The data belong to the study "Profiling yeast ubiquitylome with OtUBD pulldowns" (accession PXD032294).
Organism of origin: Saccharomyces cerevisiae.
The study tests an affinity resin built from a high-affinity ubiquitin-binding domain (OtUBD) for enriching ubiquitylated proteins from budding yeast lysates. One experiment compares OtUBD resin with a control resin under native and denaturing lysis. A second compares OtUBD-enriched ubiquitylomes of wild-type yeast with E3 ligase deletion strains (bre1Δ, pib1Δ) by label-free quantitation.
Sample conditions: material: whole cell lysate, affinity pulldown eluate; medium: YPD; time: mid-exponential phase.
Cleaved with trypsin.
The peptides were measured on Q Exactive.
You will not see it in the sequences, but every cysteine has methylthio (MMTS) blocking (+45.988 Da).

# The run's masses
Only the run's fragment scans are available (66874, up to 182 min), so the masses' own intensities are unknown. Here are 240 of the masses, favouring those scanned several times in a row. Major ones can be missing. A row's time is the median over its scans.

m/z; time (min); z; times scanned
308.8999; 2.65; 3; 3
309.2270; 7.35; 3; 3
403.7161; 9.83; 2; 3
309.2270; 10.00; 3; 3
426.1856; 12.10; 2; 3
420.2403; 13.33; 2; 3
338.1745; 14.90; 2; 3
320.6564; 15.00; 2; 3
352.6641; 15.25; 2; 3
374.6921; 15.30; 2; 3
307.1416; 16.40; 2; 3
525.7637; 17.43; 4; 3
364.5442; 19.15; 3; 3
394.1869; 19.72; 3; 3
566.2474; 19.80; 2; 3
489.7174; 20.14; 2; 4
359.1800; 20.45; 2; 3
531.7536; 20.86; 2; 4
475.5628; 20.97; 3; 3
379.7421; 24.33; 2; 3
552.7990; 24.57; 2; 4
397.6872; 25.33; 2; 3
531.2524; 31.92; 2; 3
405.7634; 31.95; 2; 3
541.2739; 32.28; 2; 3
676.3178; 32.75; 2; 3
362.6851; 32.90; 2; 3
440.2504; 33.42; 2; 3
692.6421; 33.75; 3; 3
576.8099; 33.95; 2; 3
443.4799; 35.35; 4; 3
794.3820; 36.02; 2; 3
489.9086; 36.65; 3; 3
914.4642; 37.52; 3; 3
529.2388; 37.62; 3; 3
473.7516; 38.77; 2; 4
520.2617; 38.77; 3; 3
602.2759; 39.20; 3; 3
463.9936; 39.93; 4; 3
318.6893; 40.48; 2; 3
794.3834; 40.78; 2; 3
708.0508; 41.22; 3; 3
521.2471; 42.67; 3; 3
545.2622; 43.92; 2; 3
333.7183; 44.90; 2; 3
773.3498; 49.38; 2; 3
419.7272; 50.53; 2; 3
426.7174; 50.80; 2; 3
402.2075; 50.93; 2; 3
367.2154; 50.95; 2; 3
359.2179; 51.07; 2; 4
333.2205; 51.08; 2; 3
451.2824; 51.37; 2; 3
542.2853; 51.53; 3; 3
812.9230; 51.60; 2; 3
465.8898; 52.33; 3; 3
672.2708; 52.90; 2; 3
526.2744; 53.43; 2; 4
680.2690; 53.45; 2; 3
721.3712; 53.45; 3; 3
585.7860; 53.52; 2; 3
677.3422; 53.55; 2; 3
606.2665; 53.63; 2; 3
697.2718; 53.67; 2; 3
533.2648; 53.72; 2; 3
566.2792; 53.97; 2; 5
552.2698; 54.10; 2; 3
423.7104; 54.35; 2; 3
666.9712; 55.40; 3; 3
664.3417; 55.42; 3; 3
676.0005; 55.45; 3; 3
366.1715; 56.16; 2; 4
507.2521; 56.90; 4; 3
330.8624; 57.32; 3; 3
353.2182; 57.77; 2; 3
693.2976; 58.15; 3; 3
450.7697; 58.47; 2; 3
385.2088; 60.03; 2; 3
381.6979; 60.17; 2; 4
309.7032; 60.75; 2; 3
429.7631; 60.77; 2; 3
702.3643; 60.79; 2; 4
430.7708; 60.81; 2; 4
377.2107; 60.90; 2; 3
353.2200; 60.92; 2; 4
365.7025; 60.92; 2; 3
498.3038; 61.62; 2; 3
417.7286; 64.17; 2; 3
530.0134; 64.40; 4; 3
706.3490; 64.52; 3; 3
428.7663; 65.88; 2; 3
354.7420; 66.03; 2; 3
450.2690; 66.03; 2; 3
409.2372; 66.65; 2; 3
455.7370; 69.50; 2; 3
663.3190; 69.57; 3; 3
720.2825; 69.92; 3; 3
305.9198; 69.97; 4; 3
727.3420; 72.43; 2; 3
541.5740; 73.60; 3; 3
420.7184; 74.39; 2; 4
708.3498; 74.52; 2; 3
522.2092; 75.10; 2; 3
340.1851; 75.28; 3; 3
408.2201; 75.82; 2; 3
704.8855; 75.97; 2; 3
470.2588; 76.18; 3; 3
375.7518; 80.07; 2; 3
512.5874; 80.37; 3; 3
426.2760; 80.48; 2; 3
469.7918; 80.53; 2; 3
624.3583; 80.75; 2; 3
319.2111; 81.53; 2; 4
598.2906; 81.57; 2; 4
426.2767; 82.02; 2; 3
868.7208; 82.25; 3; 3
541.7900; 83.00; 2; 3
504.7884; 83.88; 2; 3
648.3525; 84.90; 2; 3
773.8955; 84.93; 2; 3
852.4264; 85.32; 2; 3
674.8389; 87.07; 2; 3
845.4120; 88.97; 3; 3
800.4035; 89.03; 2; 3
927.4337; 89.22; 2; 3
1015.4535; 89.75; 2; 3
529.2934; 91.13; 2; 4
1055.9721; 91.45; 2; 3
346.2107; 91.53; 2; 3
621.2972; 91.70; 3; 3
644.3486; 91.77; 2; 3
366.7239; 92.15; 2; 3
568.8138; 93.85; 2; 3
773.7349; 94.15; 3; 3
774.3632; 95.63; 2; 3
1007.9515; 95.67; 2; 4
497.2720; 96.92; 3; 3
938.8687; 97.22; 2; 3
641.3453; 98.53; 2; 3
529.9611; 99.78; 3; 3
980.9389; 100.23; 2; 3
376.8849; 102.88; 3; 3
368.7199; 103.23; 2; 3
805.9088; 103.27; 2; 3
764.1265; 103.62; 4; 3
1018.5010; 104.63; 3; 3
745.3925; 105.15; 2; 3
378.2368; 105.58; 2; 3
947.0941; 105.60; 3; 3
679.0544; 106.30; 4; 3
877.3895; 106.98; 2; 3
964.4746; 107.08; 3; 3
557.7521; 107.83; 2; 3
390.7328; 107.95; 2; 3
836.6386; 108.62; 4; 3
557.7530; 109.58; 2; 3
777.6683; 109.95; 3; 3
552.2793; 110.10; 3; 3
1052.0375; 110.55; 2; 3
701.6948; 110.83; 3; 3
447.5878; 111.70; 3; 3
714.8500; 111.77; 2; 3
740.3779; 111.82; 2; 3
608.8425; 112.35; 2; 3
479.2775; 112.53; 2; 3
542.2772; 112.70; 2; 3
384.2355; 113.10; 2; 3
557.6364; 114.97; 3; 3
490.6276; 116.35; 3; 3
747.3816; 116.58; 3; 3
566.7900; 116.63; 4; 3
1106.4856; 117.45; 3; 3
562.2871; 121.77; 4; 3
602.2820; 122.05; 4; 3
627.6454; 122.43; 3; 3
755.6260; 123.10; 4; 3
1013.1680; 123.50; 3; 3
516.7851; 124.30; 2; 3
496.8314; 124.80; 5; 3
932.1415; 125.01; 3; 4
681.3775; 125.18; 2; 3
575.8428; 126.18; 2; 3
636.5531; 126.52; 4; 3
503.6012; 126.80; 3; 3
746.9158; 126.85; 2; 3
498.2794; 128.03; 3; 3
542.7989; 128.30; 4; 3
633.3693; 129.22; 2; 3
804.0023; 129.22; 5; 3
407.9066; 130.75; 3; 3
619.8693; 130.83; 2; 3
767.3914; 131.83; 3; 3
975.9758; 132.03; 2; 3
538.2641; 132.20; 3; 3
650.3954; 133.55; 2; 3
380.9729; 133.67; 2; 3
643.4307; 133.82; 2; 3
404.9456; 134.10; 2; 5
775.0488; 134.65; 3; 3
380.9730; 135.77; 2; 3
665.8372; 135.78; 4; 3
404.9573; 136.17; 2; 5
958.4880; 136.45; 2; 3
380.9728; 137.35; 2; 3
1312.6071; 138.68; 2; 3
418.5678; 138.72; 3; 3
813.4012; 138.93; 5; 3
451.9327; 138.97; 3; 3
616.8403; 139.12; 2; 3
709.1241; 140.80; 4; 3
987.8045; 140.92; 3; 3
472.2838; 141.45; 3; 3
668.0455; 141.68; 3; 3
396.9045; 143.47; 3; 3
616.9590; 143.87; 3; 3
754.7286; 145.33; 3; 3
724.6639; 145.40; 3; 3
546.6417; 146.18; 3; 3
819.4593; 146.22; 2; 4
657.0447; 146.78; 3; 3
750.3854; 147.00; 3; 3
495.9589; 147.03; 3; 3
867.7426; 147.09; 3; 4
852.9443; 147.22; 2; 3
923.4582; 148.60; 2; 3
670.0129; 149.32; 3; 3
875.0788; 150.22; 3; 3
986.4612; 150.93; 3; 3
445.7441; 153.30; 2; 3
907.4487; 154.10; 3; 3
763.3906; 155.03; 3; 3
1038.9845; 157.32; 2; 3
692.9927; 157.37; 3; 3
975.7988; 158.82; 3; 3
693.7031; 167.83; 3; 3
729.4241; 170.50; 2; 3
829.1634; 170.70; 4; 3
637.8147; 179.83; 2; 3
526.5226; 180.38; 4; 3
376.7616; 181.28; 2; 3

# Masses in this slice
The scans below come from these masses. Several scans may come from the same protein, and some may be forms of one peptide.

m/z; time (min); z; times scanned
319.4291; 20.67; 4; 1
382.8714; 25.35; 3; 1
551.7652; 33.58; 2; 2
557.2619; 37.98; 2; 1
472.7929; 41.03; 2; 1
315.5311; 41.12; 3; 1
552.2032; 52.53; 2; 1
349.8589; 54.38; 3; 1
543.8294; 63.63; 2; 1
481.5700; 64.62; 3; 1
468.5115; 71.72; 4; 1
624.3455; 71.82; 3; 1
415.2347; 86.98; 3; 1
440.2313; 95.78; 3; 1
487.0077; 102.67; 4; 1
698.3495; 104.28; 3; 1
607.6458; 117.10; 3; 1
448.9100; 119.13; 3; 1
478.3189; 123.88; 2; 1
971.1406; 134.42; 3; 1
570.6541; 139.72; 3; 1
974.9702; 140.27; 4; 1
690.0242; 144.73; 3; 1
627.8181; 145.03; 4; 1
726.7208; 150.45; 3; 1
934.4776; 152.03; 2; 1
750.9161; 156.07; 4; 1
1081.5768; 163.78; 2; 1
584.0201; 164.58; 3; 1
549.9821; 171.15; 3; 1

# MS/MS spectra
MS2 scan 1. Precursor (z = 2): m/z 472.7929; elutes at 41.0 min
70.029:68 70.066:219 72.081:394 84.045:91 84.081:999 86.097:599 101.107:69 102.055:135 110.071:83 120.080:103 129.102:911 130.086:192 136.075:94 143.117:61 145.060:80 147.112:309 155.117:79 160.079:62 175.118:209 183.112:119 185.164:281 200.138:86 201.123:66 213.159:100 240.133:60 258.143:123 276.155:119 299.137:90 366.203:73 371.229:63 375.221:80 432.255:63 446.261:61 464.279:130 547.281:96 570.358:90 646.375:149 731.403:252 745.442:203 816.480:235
Interpretation: KAVSLAVEK
Posterior probability: 0.99
Other candidates: n/a
From: T-complex protein 1 subunit eta (CCT7, P42943)
Peak labels: 72.081 (immonium V), 84.045 (immonium E-18), 84.081 (immonium K-17), 86.097 (immonium L/I), 101.107 (a1), 102.055 (immonium E), 129.102 (y1-18), 130.086 (y1-17), 147.112 (y1), 183.112 (b2-17), 200.138 (b2), 201.123 (internal SL), 258.143 (y2-18), 276.155 (y2), 371.229 (internal AVSL), 375.221 (y3), 446.261 (y4), 464.279 (p-17^2), 570.358 (b6), 646.375 (y6), 745.442 (y7), 816.480 (y8)

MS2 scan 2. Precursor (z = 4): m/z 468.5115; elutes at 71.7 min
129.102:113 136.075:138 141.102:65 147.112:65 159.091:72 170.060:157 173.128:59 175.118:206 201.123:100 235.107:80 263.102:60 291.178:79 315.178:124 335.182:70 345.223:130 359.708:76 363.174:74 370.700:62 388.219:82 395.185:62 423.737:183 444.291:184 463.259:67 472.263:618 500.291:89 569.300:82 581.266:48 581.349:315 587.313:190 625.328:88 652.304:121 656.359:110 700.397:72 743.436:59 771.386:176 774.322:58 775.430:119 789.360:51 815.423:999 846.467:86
Interpretation: TRLESLDIPAGHHVAVR
Posterior probability: 0.99
Other candidates: n/a
From: Plasma membrane-associated coenzyme Q6 reductase PGA3 (PGA3, Q12746)
Peak labels: 173.128 (internal SL-28), 175.118 (y1), 201.123 (internal SL), 291.178 (y5^2), 315.178 (y9^3), 345.223 (y3), 359.708 (y6^2), 363.174 (internal PAGH), 388.219 (y7^2), 423.737 (y8^2), 444.291 (y4), 472.263 (y9^2), 569.300 (b5-18), 581.349 (y5), 587.313 (b5), 700.397 (b6), 775.430 (y7), 815.423 (b7), 846.467 (y8)

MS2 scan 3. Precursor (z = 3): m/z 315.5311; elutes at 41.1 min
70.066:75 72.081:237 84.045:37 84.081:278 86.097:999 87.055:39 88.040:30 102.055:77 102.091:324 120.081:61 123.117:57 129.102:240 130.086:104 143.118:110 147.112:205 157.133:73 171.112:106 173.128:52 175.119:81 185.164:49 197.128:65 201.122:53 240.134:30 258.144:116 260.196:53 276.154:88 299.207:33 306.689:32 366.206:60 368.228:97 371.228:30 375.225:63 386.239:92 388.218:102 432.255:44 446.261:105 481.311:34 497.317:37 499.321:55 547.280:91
Same neutral mass as scan 1, at another charge and at about the same time. Shared peaks include that scan's y1, y2, y3 and y4.
Interpretation: KAVSLAVEK
Posterior probability: 0.99
Other candidates: n/a
From: T-complex protein 1 subunit eta (CCT7, P42943)
Peak labels: 72.081 (immonium V), 84.045 (immonium E-18), 84.081 (immonium K-17), 86.097 (immonium L/I), 102.055 (immonium E), 129.102 (y1-18), 130.086 (y1-17), 143.118 (internal AV-28), 147.112 (y1), 171.112 (internal AV), 173.128 (internal SL-28), 201.122 (internal SL), 258.144 (y2-18), 276.154 (y2), 299.207 (b3), 368.228 (b4-18), 371.228 (internal AVSL), 375.225 (y3), 386.239 (b4), 446.261 (y4), 481.311 (b5-18), 499.321 (b5)

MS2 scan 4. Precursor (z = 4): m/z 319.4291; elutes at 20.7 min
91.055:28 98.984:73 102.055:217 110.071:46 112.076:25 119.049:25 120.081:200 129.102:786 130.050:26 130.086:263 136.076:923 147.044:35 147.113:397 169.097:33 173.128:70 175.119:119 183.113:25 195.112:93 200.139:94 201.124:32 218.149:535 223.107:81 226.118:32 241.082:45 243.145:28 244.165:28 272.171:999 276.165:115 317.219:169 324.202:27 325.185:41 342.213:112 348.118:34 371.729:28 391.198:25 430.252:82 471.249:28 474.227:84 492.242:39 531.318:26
Interpretation: KNVKEEETVAK
Posterior probability: 0.99
Other candidates: n/a
From: Small ribosomal subunit protein eS8A (RPS8A, P0CX39)
Peak labels: 102.055 (immonium E), 129.102 (y1-18), 130.086 (y1-17), 147.113 (y1), 200.139 (y2-18), 201.124 (y2-17), 218.149 (y2), 226.118 (b2-17), 243.145 (b2), 317.219 (y3), 324.202 (b3-18), 325.185 (b3-17), 342.213 (b3)

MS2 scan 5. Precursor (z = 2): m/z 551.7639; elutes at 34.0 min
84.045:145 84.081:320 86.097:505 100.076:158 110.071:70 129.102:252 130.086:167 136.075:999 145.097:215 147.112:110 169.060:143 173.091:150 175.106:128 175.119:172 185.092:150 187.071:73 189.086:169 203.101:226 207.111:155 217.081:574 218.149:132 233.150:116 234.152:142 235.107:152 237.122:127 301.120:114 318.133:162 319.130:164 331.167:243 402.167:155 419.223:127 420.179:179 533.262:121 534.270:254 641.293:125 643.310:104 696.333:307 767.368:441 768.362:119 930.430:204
Interpretation: ATYANYNSAK
Posterior probability: 0.99
Other candidates: n/a
From: V-type proton ATPase subunit C (VMA5, P31412)
Peak labels: 84.081 (immonium K-17), 129.102 (y1-18), 130.086 (y1-17), 136.075 (immonium Y), 145.097 (a2), 147.112 (y1), 173.091 (b2), 218.149 (y2), 419.223 (y4), 696.333 (y6), 767.368 (y7), 930.430 (y8)

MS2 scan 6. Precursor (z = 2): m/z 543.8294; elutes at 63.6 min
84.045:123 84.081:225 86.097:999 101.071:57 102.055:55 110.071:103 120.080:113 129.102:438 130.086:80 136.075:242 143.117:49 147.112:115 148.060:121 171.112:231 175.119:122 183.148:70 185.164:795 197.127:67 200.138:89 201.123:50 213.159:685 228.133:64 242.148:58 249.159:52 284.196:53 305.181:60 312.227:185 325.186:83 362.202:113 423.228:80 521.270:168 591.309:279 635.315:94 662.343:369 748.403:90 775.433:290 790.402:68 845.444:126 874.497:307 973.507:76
Interpretation: VIVLAGTAGTGK
Posterior probability: 0.99
Other candidates: n/a
From: Probable gluconokinase (YDR248C, Q03786)
Peak labels: 84.081 (immonium K-17), 86.097 (immonium L/I), 129.102 (y1-18), 130.086 (y1-17), 147.112 (y1), 185.164 (a2), 213.159 (b2), 242.148 (internal LAG), 284.196 (internal VLA), 305.181 (y3), 312.227 (b3), 362.202 (y4), 591.309 (y7), 662.343 (y8), 775.433 (y9), 874.497 (y10)

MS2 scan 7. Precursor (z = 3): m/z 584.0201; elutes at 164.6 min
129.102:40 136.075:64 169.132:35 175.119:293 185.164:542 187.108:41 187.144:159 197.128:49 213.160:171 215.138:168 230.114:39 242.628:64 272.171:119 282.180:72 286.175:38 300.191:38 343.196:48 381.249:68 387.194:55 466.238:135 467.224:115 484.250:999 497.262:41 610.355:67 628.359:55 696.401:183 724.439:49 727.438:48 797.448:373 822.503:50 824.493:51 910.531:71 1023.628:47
Interpretation: LVSVVTQLLTLVPPDR
Posterior probability: 0.99
Other candidates: n/a
From: Partitioning protein REP2 (REP2, P03872)
Peak labels: 169.132 (internal VP-28), 175.119 (y1), 185.164 (a2), 187.108 (internal VS), 187.144 (internal LT-28), 197.128 (internal VP), 213.160 (b2), 215.138 (internal LT), 230.114 (internal TQ), 242.628 (y4^2), 282.180 (b3-18), 286.175 (internal VSV), 300.191 (b3), 343.196 (internal TQL), 381.249 (b4-18), 387.194 (y3), 466.238 (y4-18), 467.224 (y4-17), 484.250 (y4), 696.401 (y6), 727.438 (b7), 797.448 (y7), 822.503 (b8-18), 910.531 (y8)

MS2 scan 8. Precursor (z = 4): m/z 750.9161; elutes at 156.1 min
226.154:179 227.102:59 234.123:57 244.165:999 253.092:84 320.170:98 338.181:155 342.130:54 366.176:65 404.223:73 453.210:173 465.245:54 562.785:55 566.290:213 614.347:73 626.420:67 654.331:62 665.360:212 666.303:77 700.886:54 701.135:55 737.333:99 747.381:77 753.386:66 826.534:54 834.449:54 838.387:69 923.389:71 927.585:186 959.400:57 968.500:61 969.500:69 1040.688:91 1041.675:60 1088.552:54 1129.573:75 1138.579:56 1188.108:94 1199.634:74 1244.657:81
Interpretation: SLHDIVKPEDFVLNSEHLTTVLVAVPK
Posterior probability: 0.90
Other candidates: n/a
From: V-type proton ATPase subunit C (VMA5, P31412)
Peak labels: 226.154 (y2-18), 227.102 (internal PE), 244.165 (y2), 253.092 (internal HD), 320.170 (b3-18), 338.181 (b3), 342.130 (internal PED), 366.176 (internal LHD), 453.210 (b4), 465.245 (internal HDIV), 566.290 (b5), 626.420 (y6), 654.331 (b17^3), 665.360 (b6), 700.886 (y25^4), 701.135 (y25^4+i), 826.534 (y8), 927.585 (y9), 1040.688 (y10), 1129.573 (b20-18^2), 1138.579 (b20^2), 1188.108 (b21^2), 1244.657 (b22^2)

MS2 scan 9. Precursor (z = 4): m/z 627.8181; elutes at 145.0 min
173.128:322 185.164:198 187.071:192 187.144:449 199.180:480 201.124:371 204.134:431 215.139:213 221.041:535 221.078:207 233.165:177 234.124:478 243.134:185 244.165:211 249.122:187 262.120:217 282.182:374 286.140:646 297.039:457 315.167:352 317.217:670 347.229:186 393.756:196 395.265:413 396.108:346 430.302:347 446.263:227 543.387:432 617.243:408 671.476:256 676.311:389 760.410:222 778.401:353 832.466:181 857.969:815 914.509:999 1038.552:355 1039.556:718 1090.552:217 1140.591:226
Interpretation: M[Oxidation]CVDAVLSLDRNDLDDKLIGIK
Posterior probability: 0.90
Other candidates: n/a
From: T-complex protein 1 subunit eta (CCT7, P42943)
Peak labels: 286.140 (internal VDA), 297.039 (b2), 317.217 (y3), 393.756 (y7^2), 396.108 (b3), 430.302 (y4), 543.387 (y5), 617.243 (b6-64), 671.476 (y6), 857.969 (y15^2), 914.509 (y16^2)

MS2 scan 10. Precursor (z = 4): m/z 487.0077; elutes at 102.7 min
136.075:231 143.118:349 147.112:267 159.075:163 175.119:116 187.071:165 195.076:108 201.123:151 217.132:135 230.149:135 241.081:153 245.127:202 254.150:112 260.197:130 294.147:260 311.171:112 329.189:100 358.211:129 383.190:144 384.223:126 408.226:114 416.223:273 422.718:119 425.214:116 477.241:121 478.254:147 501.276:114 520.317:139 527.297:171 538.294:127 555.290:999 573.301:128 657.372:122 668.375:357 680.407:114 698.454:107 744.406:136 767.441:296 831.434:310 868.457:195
Interpretation: EAKPFLEEGISSHLIM[Oxidation]K
Posterior probability: 0.99
Other candidates: n/a
From: T-complex protein 1 subunit eta (CCT7, P42943)
Peak labels: 147.112 (y1), 159.075 (internal EG-28), 187.071 (internal EG), 201.123 (internal IS), 217.132 (internal PF-28), 230.149 (y2-64), 245.127 (internal PF), 294.147 (y2), 311.171 (b3-18), 329.189 (y5^2), 358.211 (internal PFL), 384.223 (y7-64^2), 416.223 (y7^2), 425.214 (internal ISSH), 501.276 (y9^2), 520.317 (y4), 555.290 (b5-18), 573.301 (b5), 657.372 (y5), 668.375 (b6-18), 680.407 (y6-64), 744.406 (y6), 767.441 (y7-64), 831.434 (y7)

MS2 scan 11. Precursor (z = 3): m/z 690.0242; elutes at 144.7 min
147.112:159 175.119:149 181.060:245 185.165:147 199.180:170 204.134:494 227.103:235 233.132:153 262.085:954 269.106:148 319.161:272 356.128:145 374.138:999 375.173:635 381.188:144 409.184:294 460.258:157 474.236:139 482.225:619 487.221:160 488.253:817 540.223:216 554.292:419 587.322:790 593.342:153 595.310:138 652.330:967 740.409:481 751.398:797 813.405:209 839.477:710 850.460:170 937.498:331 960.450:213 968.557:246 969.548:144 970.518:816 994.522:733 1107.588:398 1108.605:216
Interpretation: unidentified

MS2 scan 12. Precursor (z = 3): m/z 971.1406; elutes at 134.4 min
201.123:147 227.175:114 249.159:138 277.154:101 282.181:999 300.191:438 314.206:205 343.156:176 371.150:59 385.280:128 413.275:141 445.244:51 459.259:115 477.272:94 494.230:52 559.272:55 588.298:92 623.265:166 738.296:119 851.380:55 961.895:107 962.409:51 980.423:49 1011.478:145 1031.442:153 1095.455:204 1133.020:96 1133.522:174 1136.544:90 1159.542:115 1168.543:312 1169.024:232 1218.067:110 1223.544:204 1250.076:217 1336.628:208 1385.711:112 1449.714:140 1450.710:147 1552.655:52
Interpretation: VSLLYANETENDILLKDELDEM[Oxidation]AEK
Posterior probability: 0.99
Other candidates: n/a
From: Plasma membrane-associated coenzyme Q6 reductase PGA3 (PGA3, Q12746)
Peak labels: 201.123 (internal SL), 227.175 (internal LL), 249.159 (internal LY-28), 277.154 (internal LY), 282.181 (b3-18), 300.191 (b3), 314.206 (internal SLL), 385.280 (a4), 413.275 (b4), 477.272 (internal SLLY), 494.230 (y4), 559.272 (y5-64), 623.265 (y5), 738.296 (y6), 851.380 (y7), 962.409 (y8-18), 980.423 (y8), 1011.478 (y17^2), 1095.455 (y9), 1133.020 (y19^2), 1133.522 (y19^2+i), 1136.544 (y20-64^2), 1159.542 (y20-18^2), 1168.543 (y20^2), 1218.067 (y21-64^2), 1223.544 (y10), 1250.076 (y21^2), 1336.628 (y11), 1385.711 (y12-64), 1449.714 (y12), 1450.710 (y12+i)

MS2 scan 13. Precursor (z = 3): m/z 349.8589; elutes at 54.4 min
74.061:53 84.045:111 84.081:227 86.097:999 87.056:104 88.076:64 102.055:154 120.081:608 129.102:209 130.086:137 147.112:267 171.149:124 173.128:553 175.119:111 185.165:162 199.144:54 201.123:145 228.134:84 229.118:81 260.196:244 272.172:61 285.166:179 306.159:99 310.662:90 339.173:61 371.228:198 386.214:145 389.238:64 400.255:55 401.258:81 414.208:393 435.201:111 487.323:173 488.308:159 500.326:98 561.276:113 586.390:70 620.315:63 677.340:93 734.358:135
Interpretation: SLLGK[GG]EMR
Posterior probability: 0.90
Other candidates: n/a
From: Lanosterol 14-alpha demethylase CYP51 (ERG11, P10614)
Peak labels: 84.045 (immonium E-18), 86.097 (immonium L/I), 102.055 (immonium E), 173.128 (a2), 175.119 (y1), 201.123 (b2), 306.159 (y2), 339.173 (y4^2), 371.228 (b4), 435.201 (y3), 677.340 (y4), 734.358 (y5)

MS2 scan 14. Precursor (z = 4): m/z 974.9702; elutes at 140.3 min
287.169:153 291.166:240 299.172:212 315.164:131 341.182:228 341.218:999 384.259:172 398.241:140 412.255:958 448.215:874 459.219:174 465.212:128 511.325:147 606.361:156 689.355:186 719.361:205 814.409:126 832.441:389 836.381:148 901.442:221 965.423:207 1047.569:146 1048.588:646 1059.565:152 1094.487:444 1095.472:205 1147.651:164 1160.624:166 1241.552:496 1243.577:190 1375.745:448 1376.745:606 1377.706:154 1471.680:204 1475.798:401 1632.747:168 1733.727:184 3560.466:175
Interpretation: VIQAVGGSIQSTTSDIKPEHLGTCALFEEM[Oxidation]QIGSER as its M+3 isotope
Posterior probability: 0.45
Other candidates: VIQAVGGSIQ[Deamidated]STTSDIKPEHLGTCALFEEM[Oxidation]QIGSER as its M+2 isotope (confidence 0.45)
From: T-complex protein 1 subunit eta (CCT7, P42943)
Peak labels (best match): 299.172 (internal QAV), 315.164 (internal GGSI), 341.218 (b3), 384.259 (a4), 412.255 (b4), 448.215 (y4), 511.325 (b5), 689.355 (y6), 836.381 (y7), 901.442 (y8-64), 965.423 (y8), 1094.487 (y9), 1160.624 (b23^2), 1241.552 (y10)

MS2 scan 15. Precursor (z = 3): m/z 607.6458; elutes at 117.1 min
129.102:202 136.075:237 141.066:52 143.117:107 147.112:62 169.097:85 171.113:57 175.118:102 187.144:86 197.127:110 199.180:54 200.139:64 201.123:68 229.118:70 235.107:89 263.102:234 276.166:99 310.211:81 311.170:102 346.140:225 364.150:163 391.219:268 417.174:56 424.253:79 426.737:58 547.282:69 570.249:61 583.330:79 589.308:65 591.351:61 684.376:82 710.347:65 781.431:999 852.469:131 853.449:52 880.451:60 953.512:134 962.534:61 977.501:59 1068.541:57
Interpretation: GTGLGIESVYFEYEKK as its M+1 isotope
Posterior probability: 0.60
Other candidates: other (confidence 0.40)
From: NADPH-dependent diflavin oxidoreductase 1 (TAH18, Q12181), if the peptide is right
Peak labels: 129.102 (y1-18), 136.075 (immonium Y), 141.066 (b2-18), 147.112 (y1), 311.170 (b4-18), 977.501 (b10)

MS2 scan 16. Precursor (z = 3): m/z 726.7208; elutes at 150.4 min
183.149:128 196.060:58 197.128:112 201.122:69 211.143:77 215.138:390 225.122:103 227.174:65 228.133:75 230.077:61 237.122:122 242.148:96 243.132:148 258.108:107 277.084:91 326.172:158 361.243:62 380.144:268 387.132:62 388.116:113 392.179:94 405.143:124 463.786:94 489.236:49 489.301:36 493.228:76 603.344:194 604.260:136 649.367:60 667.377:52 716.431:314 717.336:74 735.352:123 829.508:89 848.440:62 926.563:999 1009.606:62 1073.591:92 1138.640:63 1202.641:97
Interpretation: ELTYDLLQEM[Oxidation]PLLNQTIK
Posterior probability: 0.90
Other candidates: n/a
From: Lanosterol 14-alpha demethylase CYP51 (ERG11, P10614)
Peak labels: 183.149 (internal PL-28), 211.143 (internal PL), 215.138 (a2), 225.122 (b2-18), 227.174 (internal LL), 228.133 (internal LN), 242.148 (internal LQ), 243.132 (b2), 258.108 (internal QE), 277.084 (internal EM[Oxidation]), 326.172 (b3-18), 361.243 (y3), 380.144 (internal TYD), 387.132 (internal QEM[Oxidation]-18), 392.179 (internal YDL), 405.143 (internal QEM[Oxidation]), 463.786 (y8^2), 489.236 (b4-18), 489.301 (y4), 493.228 (internal LTYD), 603.344 (y5), 604.260 (b5-18), 667.377 (internal PLLNQT), 716.431 (y6), 717.336 (b6-18), 735.352 (b6), 829.508 (y7), 848.440 (b7), 926.563 (y8), 1009.606 (y9-64), 1073.591 (y9), 1138.640 (y10-64), 1202.641 (y10)

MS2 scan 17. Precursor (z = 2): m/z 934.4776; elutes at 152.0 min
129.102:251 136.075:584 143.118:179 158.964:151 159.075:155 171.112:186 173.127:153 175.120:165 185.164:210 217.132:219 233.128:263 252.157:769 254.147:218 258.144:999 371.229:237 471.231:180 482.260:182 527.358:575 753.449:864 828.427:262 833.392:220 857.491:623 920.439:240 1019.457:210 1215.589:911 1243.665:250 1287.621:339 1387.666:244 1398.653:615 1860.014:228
Interpretation: unknown

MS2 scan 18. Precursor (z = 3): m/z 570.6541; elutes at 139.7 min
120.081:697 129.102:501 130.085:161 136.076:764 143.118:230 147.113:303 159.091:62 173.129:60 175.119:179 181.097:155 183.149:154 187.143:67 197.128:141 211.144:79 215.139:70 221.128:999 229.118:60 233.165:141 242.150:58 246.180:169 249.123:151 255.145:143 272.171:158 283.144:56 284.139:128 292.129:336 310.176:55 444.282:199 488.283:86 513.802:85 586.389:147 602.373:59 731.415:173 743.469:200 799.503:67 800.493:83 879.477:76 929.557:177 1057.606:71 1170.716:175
Interpretation: TFYQIEKDVIQVVK
Posterior probability: 0.99
Other candidates: n/a
From: Probable gluconokinase (YDR248C, Q03786)
Peak labels: 120.081 (immonium F), 129.102 (y1-18), 130.085 (y1-17), 136.076 (immonium Y), 147.113 (y1), 173.129 (y3^2), 221.128 (a2), 242.150 (internal QI), 246.180 (y2), 249.123 (b2), 292.129 (internal YQ), 586.389 (y5), 731.415 (y12^2), 800.493 (y7), 1057.606 (y9), 1170.716 (y10)

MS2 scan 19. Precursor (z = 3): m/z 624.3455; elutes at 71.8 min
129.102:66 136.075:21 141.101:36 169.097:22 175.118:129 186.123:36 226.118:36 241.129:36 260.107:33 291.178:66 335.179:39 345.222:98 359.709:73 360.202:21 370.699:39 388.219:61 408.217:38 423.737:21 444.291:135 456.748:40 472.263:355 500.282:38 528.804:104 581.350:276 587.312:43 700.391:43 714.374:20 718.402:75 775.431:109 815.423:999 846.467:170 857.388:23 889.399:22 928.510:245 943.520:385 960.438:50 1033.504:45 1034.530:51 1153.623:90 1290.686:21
The same neutral mass as scan 2, at another charge and at about the same time. Recurring here: that scan's y5, y5^2, y6^2, y7, y7^2, y8, y8^2 and y9^2.
Interpretation: TRLESLDIPAGHHVAVR
Posterior probability: 0.99
Other candidates: n/a
From: Plasma membrane-associated coenzyme Q6 reductase PGA3 (PGA3, Q12746)
Peak labels: 141.101 (internal PA-28), 169.097 (internal PA), 175.118 (y1), 186.123 (b3^2), 226.118 (internal PAG), 241.129 (b2-17), 291.178 (y5^2), 345.222 (y3), 359.709 (y6^2), 388.219 (y7^2), 408.217 (b7^2), 423.737 (y8^2), 444.291 (y4), 472.263 (y9^2), 500.282 (b4), 528.804 (y10^2), 581.350 (y5), 587.312 (b5), 700.391 (b6), 714.374 (b13^2), 718.402 (y6), 775.431 (y7), 815.423 (b7), 846.467 (y8), 928.510 (b8), 943.520 (y9), 1153.623 (b11), 1290.686 (b12)

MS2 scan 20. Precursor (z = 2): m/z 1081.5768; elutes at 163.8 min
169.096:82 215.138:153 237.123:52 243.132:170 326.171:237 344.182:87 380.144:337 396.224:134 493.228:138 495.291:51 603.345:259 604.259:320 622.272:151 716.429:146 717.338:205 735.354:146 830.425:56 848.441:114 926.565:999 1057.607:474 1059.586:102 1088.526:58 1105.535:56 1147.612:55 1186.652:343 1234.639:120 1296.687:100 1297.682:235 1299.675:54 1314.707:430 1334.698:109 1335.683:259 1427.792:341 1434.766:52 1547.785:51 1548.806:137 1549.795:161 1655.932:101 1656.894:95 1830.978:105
Compared with scan 16, the neutral mass is about 16.00 Da lighter. Recurring here: that scan's b2, b6, b7, y5, y6 and y8. Moved by the same mass: that scan's y9 to 1057.607, y10 to 1186.652.
Interpretation: ELTYDLLQEMPLLNQTIK
Posterior probability: 0.99
Other candidates: n/a
From: Lanosterol 14-alpha demethylase CYP51 (ERG11, P10614)
Peak labels: 215.138 (a2), 243.132 (b2), 326.171 (b3-18), 344.182 (b3), 380.144 (internal TYD), 493.228 (internal LTYD), 603.345 (y5), 604.259 (b5-18), 622.272 (b5), 716.429 (y6), 717.338 (b6-18), 735.354 (b6), 830.425 (b7-18), 848.441 (b7), 926.565 (y8), 1057.607 (y9), 1088.526 (b9-17), 1105.535 (b9), 1186.652 (y10), 1296.687 (y11-18), 1297.682 (y11-17), 1314.707 (y11), 1427.792 (y12)

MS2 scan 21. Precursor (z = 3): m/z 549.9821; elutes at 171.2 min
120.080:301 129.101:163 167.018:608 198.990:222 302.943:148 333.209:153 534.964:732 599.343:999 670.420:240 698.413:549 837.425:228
Interpretation: RSILEVLEDFISVK
Posterior probability: 0.90
Other candidates: n/a
From: NADPH-dependent diflavin oxidoreductase 1 (TAH18, Q12181)
Peak labels: 120.080 (immonium F), 129.101 (y1-18), 333.209 (y3), 599.343 (b5), 698.413 (b6), 837.425 (y7)

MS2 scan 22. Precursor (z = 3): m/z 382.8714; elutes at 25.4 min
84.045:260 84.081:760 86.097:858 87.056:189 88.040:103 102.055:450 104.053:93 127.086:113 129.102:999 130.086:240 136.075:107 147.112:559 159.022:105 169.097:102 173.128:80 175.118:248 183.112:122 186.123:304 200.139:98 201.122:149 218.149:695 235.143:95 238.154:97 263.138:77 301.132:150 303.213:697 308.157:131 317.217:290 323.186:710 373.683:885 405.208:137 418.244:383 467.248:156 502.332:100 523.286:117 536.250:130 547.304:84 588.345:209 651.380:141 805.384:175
Against scan 4, the neutral mass is about 128.09 Da lighter. Shared peaks include that scan's y1, y2 and y3.
Interpretation: NVKEEETVAK
Posterior probability: 0.99
Other candidates: n/a
From: Small ribosomal subunit protein eS8A (RPS8A, P0CX39)
Peak labels: 84.045 (immonium E-18), 84.081 (immonium K-17), 87.056 (a1), 102.055 (immonium E), 129.102 (y1-18), 130.086 (y1-17), 147.112 (y1), 186.123 (a2), 200.139 (y2-18), 201.122 (y2-17), 218.149 (y2), 317.217 (y3), 467.248 (y8^2), 547.304 (y5), 805.384 (y7)

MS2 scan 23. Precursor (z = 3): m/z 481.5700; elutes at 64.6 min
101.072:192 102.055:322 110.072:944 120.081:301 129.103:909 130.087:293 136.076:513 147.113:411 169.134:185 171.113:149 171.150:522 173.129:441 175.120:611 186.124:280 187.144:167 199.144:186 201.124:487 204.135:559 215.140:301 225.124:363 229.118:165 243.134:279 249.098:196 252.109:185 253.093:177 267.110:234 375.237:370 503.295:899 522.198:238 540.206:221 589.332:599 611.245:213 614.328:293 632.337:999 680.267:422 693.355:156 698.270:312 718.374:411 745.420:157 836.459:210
Interpretation: EHDSAASLEQSLR
Posterior probability: 0.90
Other candidates: n/a
From: V-type proton ATPase subunit C (VMA5, P31412)
Peak labels: 101.072 (immonium Q), 102.055 (a1), 110.072 (immonium H), 173.129 (internal SL-28), 175.120 (y1), 201.124 (internal SL), 215.140 (internal LE-28), 225.124 (internal LE-18), 243.134 (internal LE), 249.098 (b2-18), 253.093 (internal HD), 267.110 (b2), 375.237 (y3), 503.295 (y4), 522.198 (b5-18), 540.206 (b5), 611.245 (b6), 614.328 (y5-18), 632.337 (y5), 680.267 (b7-18), 698.270 (b7), 745.420 (y6)

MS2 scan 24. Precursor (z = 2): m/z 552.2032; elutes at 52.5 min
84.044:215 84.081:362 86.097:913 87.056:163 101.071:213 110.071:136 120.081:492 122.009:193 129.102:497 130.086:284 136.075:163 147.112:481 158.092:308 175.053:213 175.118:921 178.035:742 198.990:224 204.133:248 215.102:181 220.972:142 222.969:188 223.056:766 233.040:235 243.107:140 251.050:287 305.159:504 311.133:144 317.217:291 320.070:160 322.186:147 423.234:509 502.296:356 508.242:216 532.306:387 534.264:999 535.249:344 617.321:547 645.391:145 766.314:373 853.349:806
Interpretation: CTSCN[Deamidated]GQGIK
Posterior probability: 0.99
Other candidates: n/a
From: Mitochondrial protein import protein MAS5 (YDJ1, P25491)
Peak labels: 84.044 (immonium Q-17), 84.081 (immonium K-17), 86.097 (immonium L/I), 101.071 (immonium Q), 122.009 (a1), 129.102 (y1-18), 130.086 (y1-17), 147.112 (y1), 223.056 (a2), 233.040 (b2-18), 243.107 (internal GQG), 251.050 (b2), 317.217 (y3), 320.070 (b3-18), 502.296 (y5), 617.321 (y6), 766.314 (y7), 853.349 (y8)

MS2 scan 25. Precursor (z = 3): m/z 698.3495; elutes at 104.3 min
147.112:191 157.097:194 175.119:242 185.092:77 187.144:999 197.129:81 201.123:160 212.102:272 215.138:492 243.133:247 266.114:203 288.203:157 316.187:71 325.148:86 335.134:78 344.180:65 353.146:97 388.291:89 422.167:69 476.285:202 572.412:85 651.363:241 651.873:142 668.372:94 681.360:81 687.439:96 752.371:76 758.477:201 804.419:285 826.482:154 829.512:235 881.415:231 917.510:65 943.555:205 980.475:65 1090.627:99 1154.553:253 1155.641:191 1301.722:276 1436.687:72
Interpretation: EGPSSGYNPNFNAADAILKK
Posterior probability: 0.90
Other candidates: n/a
From: Probable transporter MCH4 (MCH4, Q08268)
Peak labels: 147.112 (y1), 266.114 (b3-18), 335.134 (internal GYN), 353.146 (b4-18), 388.291 (y3), 422.167 (internal SGYN), 572.412 (y5), 651.363 (y12^2), 687.439 (y6), 758.477 (y7), 829.512 (y8), 943.555 (y9), 1090.627 (y10), 1301.722 (y12)

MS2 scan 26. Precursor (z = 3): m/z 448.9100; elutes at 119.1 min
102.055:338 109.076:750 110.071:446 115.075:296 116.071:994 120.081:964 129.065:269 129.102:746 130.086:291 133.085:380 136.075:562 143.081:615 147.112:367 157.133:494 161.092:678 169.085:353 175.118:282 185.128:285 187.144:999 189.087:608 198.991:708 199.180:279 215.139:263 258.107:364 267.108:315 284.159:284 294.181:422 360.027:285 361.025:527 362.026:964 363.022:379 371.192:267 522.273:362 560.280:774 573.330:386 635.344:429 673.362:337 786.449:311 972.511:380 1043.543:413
Interpretation: STIAGELIHEFK
Posterior probability: 0.99
Other candidates: n/a
From: Probable gluconokinase (YDR248C, Q03786)
Peak labels: 102.055 (immonium E), 110.071 (immonium H), 120.081 (immonium F), 129.102 (y1-18), 130.086 (y1-17), 147.112 (y1), 161.092 (a2), 189.087 (b2), 258.107 (internal AGE), 284.159 (b3-18), 294.181 (y2), 371.192 (internal IAGE), 522.273 (y9^2), 560.280 (y4), 673.362 (y5), 786.449 (y6), 972.511 (y8), 1043.543 (y9)

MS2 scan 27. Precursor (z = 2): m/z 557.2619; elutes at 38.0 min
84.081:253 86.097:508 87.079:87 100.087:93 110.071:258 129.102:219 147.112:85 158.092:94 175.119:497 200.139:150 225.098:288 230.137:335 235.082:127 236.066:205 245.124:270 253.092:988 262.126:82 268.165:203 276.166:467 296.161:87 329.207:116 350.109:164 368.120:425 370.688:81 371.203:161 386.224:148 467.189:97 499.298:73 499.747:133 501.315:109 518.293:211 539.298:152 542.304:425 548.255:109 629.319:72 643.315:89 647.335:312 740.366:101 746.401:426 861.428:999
Interpretation: DHDVELETR
Posterior probability: 0.99
Other candidates: n/a
From: Probable transporter MCH4 (MCH4, Q08268)
Peak labels: 86.097 (immonium L/I), 110.071 (immonium H), 158.092 (y1-17), 175.119 (y1), 225.098 (a2), 235.082 (b2-18), 253.092 (b2), 276.166 (y2), 350.109 (b3-18), 368.120 (b3), 467.189 (b4), 499.747 (y8^2), 518.293 (y4), 548.255 (p-18^2), 629.319 (y5-18), 647.335 (y5), 746.401 (y6), 861.428 (y7)

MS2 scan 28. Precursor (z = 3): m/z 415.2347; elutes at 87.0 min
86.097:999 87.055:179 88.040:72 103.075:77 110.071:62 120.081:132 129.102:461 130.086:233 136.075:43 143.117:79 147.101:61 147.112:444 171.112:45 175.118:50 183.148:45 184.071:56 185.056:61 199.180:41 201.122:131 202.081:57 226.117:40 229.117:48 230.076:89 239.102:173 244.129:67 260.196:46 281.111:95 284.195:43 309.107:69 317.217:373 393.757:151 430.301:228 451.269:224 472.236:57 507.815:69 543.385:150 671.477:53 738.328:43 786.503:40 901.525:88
Compared with scan 9, the neutral mass is about 1264.56 Da lighter. Shared peaks include that scan's y3, y4, y5, y6 and y7^2.
Interpretation: NDLDDKLIGIK
Posterior probability: 0.99
Other candidates: n/a
From: T-complex protein 1 subunit eta (CCT7, P42943)
Peak labels: 86.097 (immonium L/I), 87.055 (a1), 88.040 (immonium D), 129.102 (y1-18), 130.086 (y1-17), 143.117 (internal IG-28), 147.112 (y1), 171.112 (internal IG), 201.122 (internal DL-28), 202.081 (a2), 229.117 (internal DL), 230.076 (b2), 244.129 (internal DK), 260.196 (y2), 284.195 (internal LIG), 317.217 (y3), 393.757 (y7^2), 430.301 (y4), 451.269 (y8^2), 472.236 (internal LDDK), 507.815 (y9^2), 543.385 (y5), 671.477 (y6), 786.503 (y7), 901.525 (y8)

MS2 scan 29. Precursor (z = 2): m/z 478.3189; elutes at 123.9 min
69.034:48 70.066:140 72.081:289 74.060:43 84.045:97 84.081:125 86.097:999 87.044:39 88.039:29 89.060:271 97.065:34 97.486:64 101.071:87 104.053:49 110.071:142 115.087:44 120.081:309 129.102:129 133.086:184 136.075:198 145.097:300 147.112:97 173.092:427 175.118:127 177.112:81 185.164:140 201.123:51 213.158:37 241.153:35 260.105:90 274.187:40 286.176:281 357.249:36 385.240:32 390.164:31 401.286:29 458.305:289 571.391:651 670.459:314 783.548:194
Interpretation: TALVIGILR
Posterior probability: 0.99
Other candidates: n/a
From: Protein OCA4 (OCA4, P25366)
Peak labels: 72.081 (immonium V), 74.060 (a1), 86.097 (immonium L/I), 145.097 (a2), 173.092 (b2), 175.118 (y1), 185.164 (internal LV-28), 213.158 (internal LV), 286.176 (b3), 357.249 (a4), 385.240 (b4), 401.286 (y3), 458.305 (y4), 571.391 (y5), 670.459 (y6), 783.548 (y7)

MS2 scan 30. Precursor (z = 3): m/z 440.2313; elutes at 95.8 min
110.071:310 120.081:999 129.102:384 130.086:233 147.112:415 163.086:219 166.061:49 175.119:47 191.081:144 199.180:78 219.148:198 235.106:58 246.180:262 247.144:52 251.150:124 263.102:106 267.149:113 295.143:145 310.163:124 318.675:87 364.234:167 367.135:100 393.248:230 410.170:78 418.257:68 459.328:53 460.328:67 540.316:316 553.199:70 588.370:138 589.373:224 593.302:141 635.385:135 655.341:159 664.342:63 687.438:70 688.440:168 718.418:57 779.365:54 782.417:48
Interpretation: LIHNN[Deamidated]ADFFVK
Posterior probability: 0.60
Other candidates: LIHN[Deamidated]NADFFVK (confidence 0.35)
From: T-complex protein 1 subunit eta (CCT7, P42943)
Peak labels (best match): 110.071 (immonium H), 120.081 (immonium F), 129.102 (y1-18), 130.086 (y1-17), 147.112 (y1), 199.180 (a2), 219.148 (internal FV-28), 235.106 (internal DF-28), 246.180 (y2), 247.144 (internal FV), 251.150 (internal IH), 263.102 (internal DF), 267.149 (internal FF-28), 295.143 (internal FF), 364.234 (b3), 367.135 (internal HNN[Deamidated]), 393.248 (y3), 410.170 (internal DFF), 540.316 (y4), 593.302 (b5), 655.341 (y5), 664.342 (b6), 779.365 (b7)

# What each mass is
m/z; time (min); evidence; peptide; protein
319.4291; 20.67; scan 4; KNVKEEETVAK; RPS8A
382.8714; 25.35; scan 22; NVKEEETVAK; RPS8A
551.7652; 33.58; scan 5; ATYANYNSAK; VMA5
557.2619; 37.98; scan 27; DHDVELETR; MCH4
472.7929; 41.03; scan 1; KAVSLAVEK; CCT7
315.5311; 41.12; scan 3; KAVSLAVEK; CCT7
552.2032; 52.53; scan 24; CTSCN[Deamidated]GQGIK; YDJ1
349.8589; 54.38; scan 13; SLLGK[GG]EMR; ERG11
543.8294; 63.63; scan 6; VIVLAGTAGTGK; YDR248C
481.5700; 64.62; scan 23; EHDSAASLEQSLR; VMA5
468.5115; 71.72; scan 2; TRLESLDIPAGHHVAVR; PGA3
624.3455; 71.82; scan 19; TRLESLDIPAGHHVAVR; PGA3
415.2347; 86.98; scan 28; NDLDDKLIGIK; CCT7
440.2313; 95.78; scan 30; LIHNN[Deamidated]ADFFVK (site uncertain); CCT7
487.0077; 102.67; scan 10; EAKPFLEEGISSHLIM[Oxidation]K; CCT7
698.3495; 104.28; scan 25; EGPSSGYNPNFNAADAILKK; MCH4
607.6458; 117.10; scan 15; GTGLGIESVYFEYEKK as its M+1 isotope (uncertain); TAH18, if the peptide is right
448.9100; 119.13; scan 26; STIAGELIHEFK; YDR248C
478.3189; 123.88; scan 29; TALVIGILR; OCA4
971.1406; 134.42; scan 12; VSLLYANETENDILLKDELDEM[Oxidation]AEK; PGA3
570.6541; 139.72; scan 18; TFYQIEKDVIQVVK; YDR248C
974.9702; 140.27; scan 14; VIQAVGGSIQSTTSDIKPEHLGTCALFEEM[Oxidation]QIGSER as its M+3 isotope (uncertain); CCT7
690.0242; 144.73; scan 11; unassigned; -
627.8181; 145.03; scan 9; M[Oxidation]CVDAVLSLDRNDLDDKLIGIK; CCT7
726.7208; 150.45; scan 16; ELTYDLLQEM[Oxidation]PLLNQTIK; ERG11
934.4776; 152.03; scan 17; unassigned; -
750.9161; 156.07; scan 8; SLHDIVKPEDFVLNSEHLTTVLVAVPK; VMA5
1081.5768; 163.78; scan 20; ELTYDLLQEMPLLNQTIK; ERG11
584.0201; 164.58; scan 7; LVSVVTQLLTLVPPDR; REP2
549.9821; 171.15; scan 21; RSILEVLEDFISVK; TAH18

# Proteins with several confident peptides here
- Scans 1, 3, 9, 10, 14, 28 and 30: 6 peptides of T-complex protein 1 subunit eta (CCT7, P42943). These scans cover residues 111-127, 131-139, 170-202 and 326-361 of its 550 residues.
- Scans 2, 12 and 19: 2 peptides of Plasma membrane-associated coenzyme Q6 reductase PGA3 (PGA3, Q12746). These scans cover residues 96-112 and 209-233 of its 312 residues.
- Scans 4 and 22: 2 peptides of Small ribosomal subunit protein eS8A (RPS8A, P0CX39). These scans cover residues 125-135 of its 200 residues.
- Scans 5, 8 and 23: 3 peptides of V-type proton ATPase subunit C (VMA5, P31412). These scans cover residues 147-156, 174-200 and 273-285 of its 392 residues.
- Scans 6, 18 and 26: 3 peptides of Probable gluconokinase (YDR248C, Q03786). These scans cover residues 13-36 and 173-186 of its 193 residues.
- Scans 13, 16 and 20: 2 peptides of Lanosterol 14-alpha demethylase CYP51 (ERG11, P10614). These scans cover residues 211-218 and 354-371 of its 530 residues.
- Scans 25 and 27: 2 peptides of Probable transporter MCH4 (MCH4, Q08268). These scans cover residues 26-54 of its 501 residues.